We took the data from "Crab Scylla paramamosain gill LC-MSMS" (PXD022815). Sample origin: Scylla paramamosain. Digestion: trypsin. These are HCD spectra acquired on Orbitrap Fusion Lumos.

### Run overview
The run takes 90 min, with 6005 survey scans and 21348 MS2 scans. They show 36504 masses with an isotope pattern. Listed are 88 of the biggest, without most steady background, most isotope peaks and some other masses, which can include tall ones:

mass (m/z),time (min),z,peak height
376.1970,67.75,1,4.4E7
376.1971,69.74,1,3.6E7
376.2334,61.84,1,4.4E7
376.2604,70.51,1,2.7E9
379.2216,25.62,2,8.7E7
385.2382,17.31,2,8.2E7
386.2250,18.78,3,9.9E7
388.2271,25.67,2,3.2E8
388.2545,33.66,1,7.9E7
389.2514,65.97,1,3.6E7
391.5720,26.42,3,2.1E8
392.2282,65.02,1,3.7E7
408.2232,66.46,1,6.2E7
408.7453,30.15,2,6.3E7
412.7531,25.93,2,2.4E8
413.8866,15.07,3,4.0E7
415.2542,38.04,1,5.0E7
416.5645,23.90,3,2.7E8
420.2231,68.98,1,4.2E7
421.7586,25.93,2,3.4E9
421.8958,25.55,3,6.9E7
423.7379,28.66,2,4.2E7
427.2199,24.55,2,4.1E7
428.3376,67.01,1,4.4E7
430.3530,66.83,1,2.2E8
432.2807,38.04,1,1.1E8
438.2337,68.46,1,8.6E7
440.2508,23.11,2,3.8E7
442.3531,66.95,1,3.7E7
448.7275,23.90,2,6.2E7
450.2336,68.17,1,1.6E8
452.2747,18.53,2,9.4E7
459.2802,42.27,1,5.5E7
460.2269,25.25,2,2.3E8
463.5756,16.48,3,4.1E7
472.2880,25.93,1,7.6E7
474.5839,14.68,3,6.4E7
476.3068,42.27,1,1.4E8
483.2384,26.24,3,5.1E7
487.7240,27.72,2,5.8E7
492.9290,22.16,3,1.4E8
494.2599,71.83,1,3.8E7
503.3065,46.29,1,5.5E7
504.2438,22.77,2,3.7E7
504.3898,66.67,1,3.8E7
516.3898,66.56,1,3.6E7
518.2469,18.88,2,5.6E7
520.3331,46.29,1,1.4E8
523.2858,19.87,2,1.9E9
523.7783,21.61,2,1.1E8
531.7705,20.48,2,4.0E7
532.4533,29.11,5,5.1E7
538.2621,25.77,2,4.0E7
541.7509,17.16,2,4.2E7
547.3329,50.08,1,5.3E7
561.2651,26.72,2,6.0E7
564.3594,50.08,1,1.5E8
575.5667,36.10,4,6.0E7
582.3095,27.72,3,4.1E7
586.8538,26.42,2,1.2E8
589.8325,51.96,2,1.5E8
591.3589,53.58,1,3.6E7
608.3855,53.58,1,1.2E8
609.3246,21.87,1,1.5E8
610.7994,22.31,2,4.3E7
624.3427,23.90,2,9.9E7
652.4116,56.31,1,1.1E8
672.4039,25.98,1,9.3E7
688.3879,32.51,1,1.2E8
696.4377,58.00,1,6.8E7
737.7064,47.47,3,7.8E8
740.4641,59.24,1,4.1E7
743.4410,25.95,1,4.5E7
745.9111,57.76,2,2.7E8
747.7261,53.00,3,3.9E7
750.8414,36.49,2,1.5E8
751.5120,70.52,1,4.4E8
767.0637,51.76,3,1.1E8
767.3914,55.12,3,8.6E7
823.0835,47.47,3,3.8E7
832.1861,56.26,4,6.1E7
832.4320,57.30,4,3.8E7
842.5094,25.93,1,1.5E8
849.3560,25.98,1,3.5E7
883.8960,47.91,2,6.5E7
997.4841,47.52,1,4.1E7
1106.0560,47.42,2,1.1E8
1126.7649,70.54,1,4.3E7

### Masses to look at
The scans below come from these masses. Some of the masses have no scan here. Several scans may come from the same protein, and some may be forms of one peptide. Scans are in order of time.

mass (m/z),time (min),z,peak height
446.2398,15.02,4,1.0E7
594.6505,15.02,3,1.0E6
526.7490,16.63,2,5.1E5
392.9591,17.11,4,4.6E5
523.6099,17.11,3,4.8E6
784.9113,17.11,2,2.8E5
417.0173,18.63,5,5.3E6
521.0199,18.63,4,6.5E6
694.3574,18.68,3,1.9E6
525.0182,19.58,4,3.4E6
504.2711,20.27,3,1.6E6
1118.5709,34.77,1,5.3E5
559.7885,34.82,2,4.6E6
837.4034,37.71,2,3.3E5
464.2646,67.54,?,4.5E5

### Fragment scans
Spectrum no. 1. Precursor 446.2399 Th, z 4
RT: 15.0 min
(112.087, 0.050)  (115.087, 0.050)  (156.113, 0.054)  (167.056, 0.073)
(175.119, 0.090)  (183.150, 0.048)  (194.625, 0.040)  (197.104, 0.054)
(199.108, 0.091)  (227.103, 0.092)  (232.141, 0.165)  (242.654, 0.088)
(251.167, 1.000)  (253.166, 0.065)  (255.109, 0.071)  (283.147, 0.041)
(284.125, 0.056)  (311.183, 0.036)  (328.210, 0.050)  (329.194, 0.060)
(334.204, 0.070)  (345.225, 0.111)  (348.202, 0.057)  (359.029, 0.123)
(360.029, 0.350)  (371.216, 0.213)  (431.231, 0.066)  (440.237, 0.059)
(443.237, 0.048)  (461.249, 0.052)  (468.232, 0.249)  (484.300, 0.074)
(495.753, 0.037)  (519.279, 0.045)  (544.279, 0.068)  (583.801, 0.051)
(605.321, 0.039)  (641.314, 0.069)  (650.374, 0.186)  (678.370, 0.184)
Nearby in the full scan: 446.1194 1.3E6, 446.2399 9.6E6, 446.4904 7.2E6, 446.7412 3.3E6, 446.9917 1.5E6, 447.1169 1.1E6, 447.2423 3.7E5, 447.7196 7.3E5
Explained peaks:
imm. R-NH3	112.087
y1	175.119
y3++	194.625
internal PE-CO	199.108
internal PE	227.103
y2	232.141
y4-NH3++	242.654
y4++	251.167
b2-NH3	255.109
b5-NH3++	283.147
internal PEG	284.125
internal GRP	311.183
b6++	348.202
y3-NH3	371.216
y8++	431.231
b8++	461.249
b4-NH3	468.232
y4-NH3	484.300
y9++	495.753
y10++	544.279
b11++	583.801
b12++	641.314
b6-NH3	678.370
Sequence: DRGRPLPEGSTDIRGR
Assignment confidence: high
Protein: Basement membrane-specific heparan sulfate proteoglycan core protein-like (O3P69_003489, A0AAW0UHW4)

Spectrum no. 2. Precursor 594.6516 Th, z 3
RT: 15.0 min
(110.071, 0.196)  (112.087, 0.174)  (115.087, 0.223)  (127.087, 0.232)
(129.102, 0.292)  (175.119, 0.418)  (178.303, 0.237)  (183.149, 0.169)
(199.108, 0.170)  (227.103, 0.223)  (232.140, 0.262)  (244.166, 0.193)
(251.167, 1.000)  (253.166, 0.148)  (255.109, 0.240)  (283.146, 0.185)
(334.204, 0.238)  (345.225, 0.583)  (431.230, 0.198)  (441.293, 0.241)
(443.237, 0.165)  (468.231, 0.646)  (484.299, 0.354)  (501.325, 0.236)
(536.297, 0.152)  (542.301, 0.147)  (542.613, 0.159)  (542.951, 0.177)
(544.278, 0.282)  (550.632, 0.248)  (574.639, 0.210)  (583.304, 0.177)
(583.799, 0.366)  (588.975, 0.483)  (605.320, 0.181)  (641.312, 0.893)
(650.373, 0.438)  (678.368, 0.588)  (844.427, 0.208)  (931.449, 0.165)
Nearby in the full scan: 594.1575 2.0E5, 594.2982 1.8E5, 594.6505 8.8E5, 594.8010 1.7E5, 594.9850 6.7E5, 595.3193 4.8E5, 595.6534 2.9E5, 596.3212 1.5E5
Same neutral mass as scan 1, at another charge and at about the same time. The peaks in common include that scan's b11++, b12++, y1, y2, y4++, y8++ and y10++.
Explained peaks:
imm. R-NH3	112.087
y1	175.119
internal PE-CO	199.108
internal PE	227.103
y2	232.140
y4++	251.167
b2-NH3	255.109
b5-NH3++	283.146
y8++	431.230
b4-NH3	468.231
y4-NH3	484.299
y4	501.325
y10++	544.278
b11++	583.799
precursor-NH3+++	588.975
b12++	641.312
b6-NH3	678.368
y8-NH3	844.427
Sequence: DRGRPLPEGSTDIRGR
Assignment confidence: fairly high
Protein: Basement membrane-specific heparan sulfate proteoglycan core protein-like (O3P69_003489, A0AAW0UHW4)

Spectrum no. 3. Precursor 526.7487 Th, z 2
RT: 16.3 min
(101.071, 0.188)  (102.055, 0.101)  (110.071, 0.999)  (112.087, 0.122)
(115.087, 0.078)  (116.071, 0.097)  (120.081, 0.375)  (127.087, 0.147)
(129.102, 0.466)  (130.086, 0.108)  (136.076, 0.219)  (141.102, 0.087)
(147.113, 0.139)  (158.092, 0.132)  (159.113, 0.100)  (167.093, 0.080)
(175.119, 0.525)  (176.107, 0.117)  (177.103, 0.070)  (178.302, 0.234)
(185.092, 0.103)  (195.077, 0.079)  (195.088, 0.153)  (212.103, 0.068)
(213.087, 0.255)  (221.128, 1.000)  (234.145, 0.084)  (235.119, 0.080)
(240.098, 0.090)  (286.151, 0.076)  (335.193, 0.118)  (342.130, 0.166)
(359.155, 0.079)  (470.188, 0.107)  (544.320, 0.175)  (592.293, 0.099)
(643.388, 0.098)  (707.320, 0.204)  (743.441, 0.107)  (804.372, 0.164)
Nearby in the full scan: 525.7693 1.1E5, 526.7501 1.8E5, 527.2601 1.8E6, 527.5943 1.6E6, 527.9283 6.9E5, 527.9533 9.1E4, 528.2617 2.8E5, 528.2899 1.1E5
Explained peaks:
imm. Q	101.071
imm. E	102.055
imm. F	120.081
y1-H2O	129.102
y1-NH3	130.086
y1	147.113
a2	221.128
y2	234.145
y3	335.193
internal PDE	342.130
internal EQT	359.155
internal PDEQ	470.188
y5	592.293
y6	707.320
y7	804.372
Sequence: TFPDEQTSK
Assignment confidence: high
Protein: Basement membrane-specific heparan sulfate proteoglycan core protein-like (O3P69_003489, A0AAW0UHW4)

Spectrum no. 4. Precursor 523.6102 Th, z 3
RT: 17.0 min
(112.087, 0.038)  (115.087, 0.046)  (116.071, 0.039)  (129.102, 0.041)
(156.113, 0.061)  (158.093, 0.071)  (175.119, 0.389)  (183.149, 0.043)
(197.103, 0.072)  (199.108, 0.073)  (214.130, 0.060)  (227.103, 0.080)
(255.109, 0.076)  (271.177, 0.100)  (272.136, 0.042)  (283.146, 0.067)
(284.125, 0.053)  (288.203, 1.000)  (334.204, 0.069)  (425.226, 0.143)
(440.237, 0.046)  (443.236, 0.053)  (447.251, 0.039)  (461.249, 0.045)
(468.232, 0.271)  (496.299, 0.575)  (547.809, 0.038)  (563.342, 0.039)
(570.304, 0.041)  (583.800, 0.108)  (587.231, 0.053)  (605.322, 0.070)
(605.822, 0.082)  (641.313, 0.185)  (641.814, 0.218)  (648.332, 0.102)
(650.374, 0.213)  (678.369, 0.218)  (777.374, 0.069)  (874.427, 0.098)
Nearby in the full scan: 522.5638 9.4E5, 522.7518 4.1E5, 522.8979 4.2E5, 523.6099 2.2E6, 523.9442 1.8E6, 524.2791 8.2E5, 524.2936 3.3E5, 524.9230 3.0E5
Against scan 1, the neutral mass is about 213.12 Da lighter. Shared peaks include that scan's b8++, b11++, b12++ and y1.
Explained peaks:
imm. R-NH3	112.087
y1-NH3	158.093
y1	175.119
internal PE-CO	199.108
internal RG	214.130
internal PE	227.103
b2-NH3	255.109
y2-NH3	271.177
b2	272.136
b5-NH3++	283.146
internal PEG	284.125
y2	288.203
b8++	461.249
b4-NH3	468.232
b11++	583.800
internal PEGSTD	587.231
b12++	641.313
b12++ 13C	641.814
y6	648.332
b6-NH3	678.369
y7	777.374
y8	874.427
Sequence: DRGRPLPEGSTDIR
Assignment confidence: high
Protein: Basement membrane-specific heparan sulfate proteoglycan core protein-like (O3P69_003489, A0AAW0UHW4)

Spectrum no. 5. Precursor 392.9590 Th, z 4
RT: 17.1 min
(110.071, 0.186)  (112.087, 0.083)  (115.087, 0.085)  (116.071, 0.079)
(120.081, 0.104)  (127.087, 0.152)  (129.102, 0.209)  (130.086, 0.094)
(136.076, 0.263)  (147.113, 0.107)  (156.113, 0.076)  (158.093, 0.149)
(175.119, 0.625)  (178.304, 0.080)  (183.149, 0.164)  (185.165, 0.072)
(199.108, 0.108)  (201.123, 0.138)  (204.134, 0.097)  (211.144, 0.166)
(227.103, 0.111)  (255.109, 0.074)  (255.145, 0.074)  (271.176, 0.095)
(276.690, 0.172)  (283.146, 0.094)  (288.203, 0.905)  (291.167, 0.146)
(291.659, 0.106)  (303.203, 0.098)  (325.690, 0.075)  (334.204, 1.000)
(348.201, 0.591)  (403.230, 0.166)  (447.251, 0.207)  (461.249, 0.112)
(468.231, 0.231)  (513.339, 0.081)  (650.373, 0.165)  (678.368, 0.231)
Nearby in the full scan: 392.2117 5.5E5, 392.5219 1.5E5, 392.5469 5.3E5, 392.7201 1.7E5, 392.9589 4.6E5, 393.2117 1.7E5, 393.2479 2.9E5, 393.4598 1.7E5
Same neutral mass as scan 4, at another charge and at about the same time. Shared peaks include that scan's b8++, y1 and y2.
Explained peaks:
imm. R-NH3	112.087
y1-NH3	158.093
y1	175.119
internal PL-CO	183.149
internal PE-CO	199.108
internal PL	211.144
internal PE	227.103
b2-NH3	255.109
y2-NH3	271.176
b5-NH3++	283.146
y2	288.203
b5++	291.659
b6++	348.201
y3	403.230
b8++	461.249
b4-NH3	468.231
b6-NH3	678.368
Sequence: DRGRPLPEGSTDIR
Assignment confidence: fairly high
Protein: Basement membrane-specific heparan sulfate proteoglycan core protein-like (O3P69_003489, A0AAW0UHW4)

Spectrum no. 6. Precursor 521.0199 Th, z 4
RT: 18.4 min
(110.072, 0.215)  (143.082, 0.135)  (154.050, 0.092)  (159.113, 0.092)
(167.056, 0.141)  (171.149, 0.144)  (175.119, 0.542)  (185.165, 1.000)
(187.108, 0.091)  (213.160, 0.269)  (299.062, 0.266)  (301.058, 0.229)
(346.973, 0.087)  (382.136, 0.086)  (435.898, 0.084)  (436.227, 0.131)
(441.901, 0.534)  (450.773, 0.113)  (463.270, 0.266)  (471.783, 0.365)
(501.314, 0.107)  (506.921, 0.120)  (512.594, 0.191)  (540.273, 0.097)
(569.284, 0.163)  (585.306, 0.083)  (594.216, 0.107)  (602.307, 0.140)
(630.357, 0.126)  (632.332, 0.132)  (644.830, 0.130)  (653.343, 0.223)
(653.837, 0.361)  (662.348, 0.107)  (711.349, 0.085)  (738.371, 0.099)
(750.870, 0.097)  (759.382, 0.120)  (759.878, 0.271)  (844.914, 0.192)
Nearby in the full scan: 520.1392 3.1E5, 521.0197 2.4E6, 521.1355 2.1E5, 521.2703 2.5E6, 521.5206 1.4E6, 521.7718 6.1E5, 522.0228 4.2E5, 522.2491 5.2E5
Explained peaks:
imm. H	110.072
internal VS-CO	159.113
y1	175.119
a2	185.165
internal VS	187.108
b2	213.160
internal DHE	382.136
y10+++	441.901
y7-NH3++	463.270
y7++	471.783
y4	501.314
y12+++	512.594
y9-NH3++	585.306
internal PDHED	594.216
y5	630.357
y10-H2O++	653.343
y10-NH3++	653.837
y10++	662.348
y11-NH3++	711.349
y12-H2O++	759.382
y12-NH3++	759.878
Sequence: LVVSM(ox)PDHEDRRENLVR
Assignment confidence: fairly high
Protein: Basement membrane-specific heparan sulfate proteoglycan core protein-like (O3P69_003489, A0AAW0UHW4)

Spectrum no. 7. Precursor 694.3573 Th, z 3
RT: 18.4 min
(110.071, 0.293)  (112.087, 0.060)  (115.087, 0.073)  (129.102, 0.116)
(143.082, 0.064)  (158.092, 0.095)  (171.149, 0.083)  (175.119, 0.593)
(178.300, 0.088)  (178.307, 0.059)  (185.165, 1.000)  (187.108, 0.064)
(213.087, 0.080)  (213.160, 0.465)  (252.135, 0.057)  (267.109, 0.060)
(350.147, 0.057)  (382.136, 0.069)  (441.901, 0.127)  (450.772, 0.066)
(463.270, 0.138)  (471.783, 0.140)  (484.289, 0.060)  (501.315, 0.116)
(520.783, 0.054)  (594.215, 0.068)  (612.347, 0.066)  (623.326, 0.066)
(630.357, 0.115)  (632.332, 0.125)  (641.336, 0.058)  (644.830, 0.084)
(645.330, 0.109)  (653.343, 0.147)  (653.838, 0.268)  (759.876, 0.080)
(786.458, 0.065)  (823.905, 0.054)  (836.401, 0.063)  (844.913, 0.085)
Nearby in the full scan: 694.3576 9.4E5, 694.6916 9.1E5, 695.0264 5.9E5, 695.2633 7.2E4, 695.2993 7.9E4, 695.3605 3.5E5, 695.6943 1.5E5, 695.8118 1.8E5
Same neutral mass as scan 6, at another charge and at about the same time. Recurring here: that scan's b2, y1, y4, y5 and y7++.
Explained peaks:
imm. H	110.071
imm. R-NH3	112.087
y1-NH3	158.092
y1	175.119
a2	185.165
internal VS	187.108
internal PD	213.087
b2	213.160
internal HE	267.109
internal PDH	350.147
internal DHE	382.136
y7-NH3++	463.270
y7++	471.783
y4-NH3	484.289
y4	501.315
y8-NH3++	520.783
internal PDHED	594.215
y5-H2O	612.347
y5	630.357
y10-H2O++	653.343
y10-NH3++	653.838
y12-NH3++	759.876
y6	786.458
Sequence: LVVSM(ox)PDHEDRRENLVR
Assignment confidence: fairly high
Protein: Basement membrane-specific heparan sulfate proteoglycan core protein-like (O3P69_003489, A0AAW0UHW4)

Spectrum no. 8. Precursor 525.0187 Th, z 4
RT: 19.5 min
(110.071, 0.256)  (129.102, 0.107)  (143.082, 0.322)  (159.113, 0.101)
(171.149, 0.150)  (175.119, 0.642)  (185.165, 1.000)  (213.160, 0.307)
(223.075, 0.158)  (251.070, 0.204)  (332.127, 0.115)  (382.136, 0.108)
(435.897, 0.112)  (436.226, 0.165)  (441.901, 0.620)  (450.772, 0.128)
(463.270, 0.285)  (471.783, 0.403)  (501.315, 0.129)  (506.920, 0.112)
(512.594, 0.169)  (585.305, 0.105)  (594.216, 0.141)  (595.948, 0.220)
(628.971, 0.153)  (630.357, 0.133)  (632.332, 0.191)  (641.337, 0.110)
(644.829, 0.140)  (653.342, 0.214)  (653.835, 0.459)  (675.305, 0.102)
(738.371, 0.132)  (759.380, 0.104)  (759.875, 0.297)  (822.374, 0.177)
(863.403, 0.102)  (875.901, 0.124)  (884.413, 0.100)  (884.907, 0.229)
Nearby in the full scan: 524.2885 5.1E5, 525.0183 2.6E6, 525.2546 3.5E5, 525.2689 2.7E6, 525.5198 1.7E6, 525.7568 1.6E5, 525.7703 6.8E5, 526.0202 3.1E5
Relative to scan 6, the neutral mass is about 16.00 Da heavier. Recurring here: scan 6's b2, y1, y4, y5, y7++, y10+++ and y12+++.
Explained peaks:
imm. H	110.071
y1	175.119
a2	185.165
b2	213.160
internal SM(diox)-CO	223.075
internal SM(diox)	251.070
internal DHE	382.136
y10+++	441.901
y7-NH3++	463.270
y7++	471.783
y4	501.315
y12+++	512.594
y9-NH3++	585.305
internal PDHED	594.216
y14+++	595.948
y15+++	628.971
y5	630.357
b6-H2O	641.337
y10-H2O++	653.342
y10-NH3++	653.835
y12-H2O++	759.380
y12-NH3++	759.875
y14-H2O++	884.413
y14-NH3++	884.907
Sequence: LVVSM(diox)PDHEDRRENLVR
Assignment confidence: medium
Protein: Basement membrane-specific heparan sulfate proteoglycan core protein-like (O3P69_003489, A0AAW0UHW4), if the peptide is right

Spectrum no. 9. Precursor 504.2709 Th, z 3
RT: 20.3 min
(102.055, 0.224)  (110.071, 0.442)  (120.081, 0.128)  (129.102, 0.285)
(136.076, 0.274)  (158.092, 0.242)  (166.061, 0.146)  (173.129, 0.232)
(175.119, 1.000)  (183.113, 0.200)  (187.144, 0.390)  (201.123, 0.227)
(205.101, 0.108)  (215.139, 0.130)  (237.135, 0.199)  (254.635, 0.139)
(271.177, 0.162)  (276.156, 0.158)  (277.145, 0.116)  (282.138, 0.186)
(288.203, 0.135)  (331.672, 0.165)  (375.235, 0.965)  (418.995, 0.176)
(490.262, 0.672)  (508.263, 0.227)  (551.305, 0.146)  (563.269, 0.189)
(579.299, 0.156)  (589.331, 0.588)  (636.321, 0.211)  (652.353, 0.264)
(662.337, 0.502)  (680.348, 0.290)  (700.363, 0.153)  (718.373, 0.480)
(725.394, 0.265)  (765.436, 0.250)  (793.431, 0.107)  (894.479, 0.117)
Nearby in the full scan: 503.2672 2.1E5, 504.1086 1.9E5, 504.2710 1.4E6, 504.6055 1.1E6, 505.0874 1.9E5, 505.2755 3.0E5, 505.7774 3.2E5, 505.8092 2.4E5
Explained peaks:
imm. E	102.055
imm. H	110.071
y1-NH3	158.092
internal SI-CO	173.129
y1	175.119
internal SI-H2O	183.113
internal TL-CO	187.144
internal SI	201.123
internal TL	215.139
b2	237.135
b4++	254.635
y2-NH3	271.177
y2	288.203
b6-H2O++	331.672
y3	375.235
y4	490.262
b4	508.263
a5	551.305
b5	579.299
y5	589.331
a6	652.353
b6-H2O	662.337
b6	680.348
y6-H2O	700.363
y6	718.373
a7	765.436
b7	793.431
Sequence: VHRDATLEVDSIR
Assignment confidence: high
Protein: Basement membrane-specific heparan sulfate proteoglycan core protein-like (O3P69_003489, A0AAW0UHW4)

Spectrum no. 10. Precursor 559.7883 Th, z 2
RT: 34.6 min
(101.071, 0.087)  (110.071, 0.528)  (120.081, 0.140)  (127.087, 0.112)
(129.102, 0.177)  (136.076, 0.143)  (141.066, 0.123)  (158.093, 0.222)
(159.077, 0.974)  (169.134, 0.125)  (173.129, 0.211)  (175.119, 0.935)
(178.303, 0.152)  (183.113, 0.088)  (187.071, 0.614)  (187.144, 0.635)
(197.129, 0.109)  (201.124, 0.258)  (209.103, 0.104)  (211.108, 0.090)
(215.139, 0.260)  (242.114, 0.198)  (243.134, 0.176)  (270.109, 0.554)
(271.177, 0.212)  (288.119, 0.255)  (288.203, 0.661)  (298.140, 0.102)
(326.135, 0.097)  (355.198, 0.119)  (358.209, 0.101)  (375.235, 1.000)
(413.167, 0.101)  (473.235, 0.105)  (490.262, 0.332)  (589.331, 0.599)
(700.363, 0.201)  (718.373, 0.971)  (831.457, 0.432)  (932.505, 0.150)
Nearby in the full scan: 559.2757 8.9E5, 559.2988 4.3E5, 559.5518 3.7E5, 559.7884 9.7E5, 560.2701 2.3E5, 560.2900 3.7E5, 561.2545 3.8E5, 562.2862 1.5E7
Compared with scan 9, this peptide measures about 392.23 Da lighter. Recurring here: scan 9's y1, y2, y3, y4, y5 and y6. Moved by the same mass: scan 9's b5 to 187.071 (b2 here), b6 to 288.119 (b3 here).
Explained peaks:
y1-NH3	158.093
a2	159.077
internal SI-CO	173.129
y1	175.119
internal SI-H2O	183.113
b2	187.071
internal TL-CO	187.144
internal TL-H2O	197.129
internal SI	201.124
internal TL	215.139
internal LE	243.134
b3-H2O	270.109
y2-NH3	271.177
b3	288.119
y2	288.203
y3-NH3	358.209
y3	375.235
y4-NH3	473.235
y4	490.262
y5	589.331
y6-H2O	700.363
y6	718.373
y7	831.457
y8	932.505
Sequence: DATLEVDSIR
Assignment confidence: high
Protein: Basement membrane-specific heparan sulfate proteoglycan core protein-like (O3P69_003489, A0AAW0UHW4)

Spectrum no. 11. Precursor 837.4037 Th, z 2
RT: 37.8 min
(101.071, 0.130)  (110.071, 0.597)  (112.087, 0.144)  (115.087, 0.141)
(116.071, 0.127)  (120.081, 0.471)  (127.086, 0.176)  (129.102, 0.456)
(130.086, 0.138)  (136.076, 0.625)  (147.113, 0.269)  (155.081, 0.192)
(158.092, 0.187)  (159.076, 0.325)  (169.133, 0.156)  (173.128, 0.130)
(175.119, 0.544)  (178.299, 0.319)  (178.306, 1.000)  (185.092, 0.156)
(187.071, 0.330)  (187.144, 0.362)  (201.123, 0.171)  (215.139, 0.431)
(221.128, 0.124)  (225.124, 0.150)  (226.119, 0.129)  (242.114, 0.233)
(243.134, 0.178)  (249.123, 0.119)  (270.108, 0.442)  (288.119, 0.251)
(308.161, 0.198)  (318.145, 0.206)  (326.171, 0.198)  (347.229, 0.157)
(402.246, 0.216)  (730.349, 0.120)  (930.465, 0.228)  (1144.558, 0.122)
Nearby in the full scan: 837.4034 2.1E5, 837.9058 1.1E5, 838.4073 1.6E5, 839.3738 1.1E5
Relative to scan 10, the neutral mass is about 555.23 Da heavier. Shared peaks include that scan's b2 and b3. Shifted by that mass: that scan's y1 to 730.349 (y7 here), y3 to 930.465 (y9 here), y5 to 1144.558 (y11 here).
Explained peaks:
imm. Q	101.071
imm. R-NH3	112.087
a2	159.076
b2	187.071
b3-H2O	270.108
b3	288.119
y7	730.349
y9	930.465
y11	1144.558
Sequence: DATLEVDSIREGPSGQ
Assignment confidence: medium
Protein: Basement membrane-specific heparan sulfate proteoglycan core protein-like (O3P69_003489, A0AAW0UHW4), if the peptide is right

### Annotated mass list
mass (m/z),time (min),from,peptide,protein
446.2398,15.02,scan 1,DRGRPLPEGSTDIRGR,Basement membrane-specific heparan sulfate proteoglycan core protein-like (A0AAW0UHW4)
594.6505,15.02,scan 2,DRGRPLPEGSTDIRGR,Basement membrane-specific heparan sulfate proteoglycan core protein-like (A0AAW0UHW4)
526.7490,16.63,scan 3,TFPDEQTSK,Basement membrane-specific heparan sulfate proteoglycan core protein-like (A0AAW0UHW4)
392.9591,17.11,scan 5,DRGRPLPEGSTDIR,Basement membrane-specific heparan sulfate proteoglycan core protein-like (A0AAW0UHW4)
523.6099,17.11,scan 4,DRGRPLPEGSTDIR,Basement membrane-specific heparan sulfate proteoglycan core protein-like (A0AAW0UHW4)
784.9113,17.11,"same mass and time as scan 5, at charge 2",DRGRPLPEGSTDIR,Basement membrane-specific heparan sulfate proteoglycan core protein-like (A0AAW0UHW4)
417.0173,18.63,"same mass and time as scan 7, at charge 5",LVVSM(ox)PDHEDRRENLVR,Basement membrane-specific heparan sulfate proteoglycan core protein-like (A0AAW0UHW4)
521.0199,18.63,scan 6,LVVSM(ox)PDHEDRRENLVR,Basement membrane-specific heparan sulfate proteoglycan core protein-like (A0AAW0UHW4)
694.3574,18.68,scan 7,LVVSM(ox)PDHEDRRENLVR,Basement membrane-specific heparan sulfate proteoglycan core protein-like (A0AAW0UHW4)
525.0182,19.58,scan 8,LVVSM(diox)PDHEDRRENLVR (uncertain),"Basement membrane-specific heparan sulfate proteoglycan core protein-like (A0AAW0UHW4), if the peptide is right"
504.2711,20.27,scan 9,VHRDATLEVDSIR,Basement membrane-specific heparan sulfate proteoglycan core protein-like (A0AAW0UHW4)
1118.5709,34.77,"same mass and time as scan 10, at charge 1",DATLEVDSIR,Basement membrane-specific heparan sulfate proteoglycan core protein-like (A0AAW0UHW4)
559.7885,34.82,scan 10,DATLEVDSIR,Basement membrane-specific heparan sulfate proteoglycan core protein-like (A0AAW0UHW4)
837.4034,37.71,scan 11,DATLEVDSIREGPSGQ (uncertain),"Basement membrane-specific heparan sulfate proteoglycan core protein-like (A0AAW0UHW4), if the peptide is right"
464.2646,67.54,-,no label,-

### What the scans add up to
- Scans 1, 2, 3, 4, 5, 6, 7, 9 and 10: 6 peptides of Basement membrane-specific heparan sulfate proteoglycan core protein-like (O3P69_003489, A0AAW0UHW4). These scans cover residues 130-142, 153-169, 1642-1650 and 1674-1689 of its 2412 residues. Scans 8 and 11 may belong here too.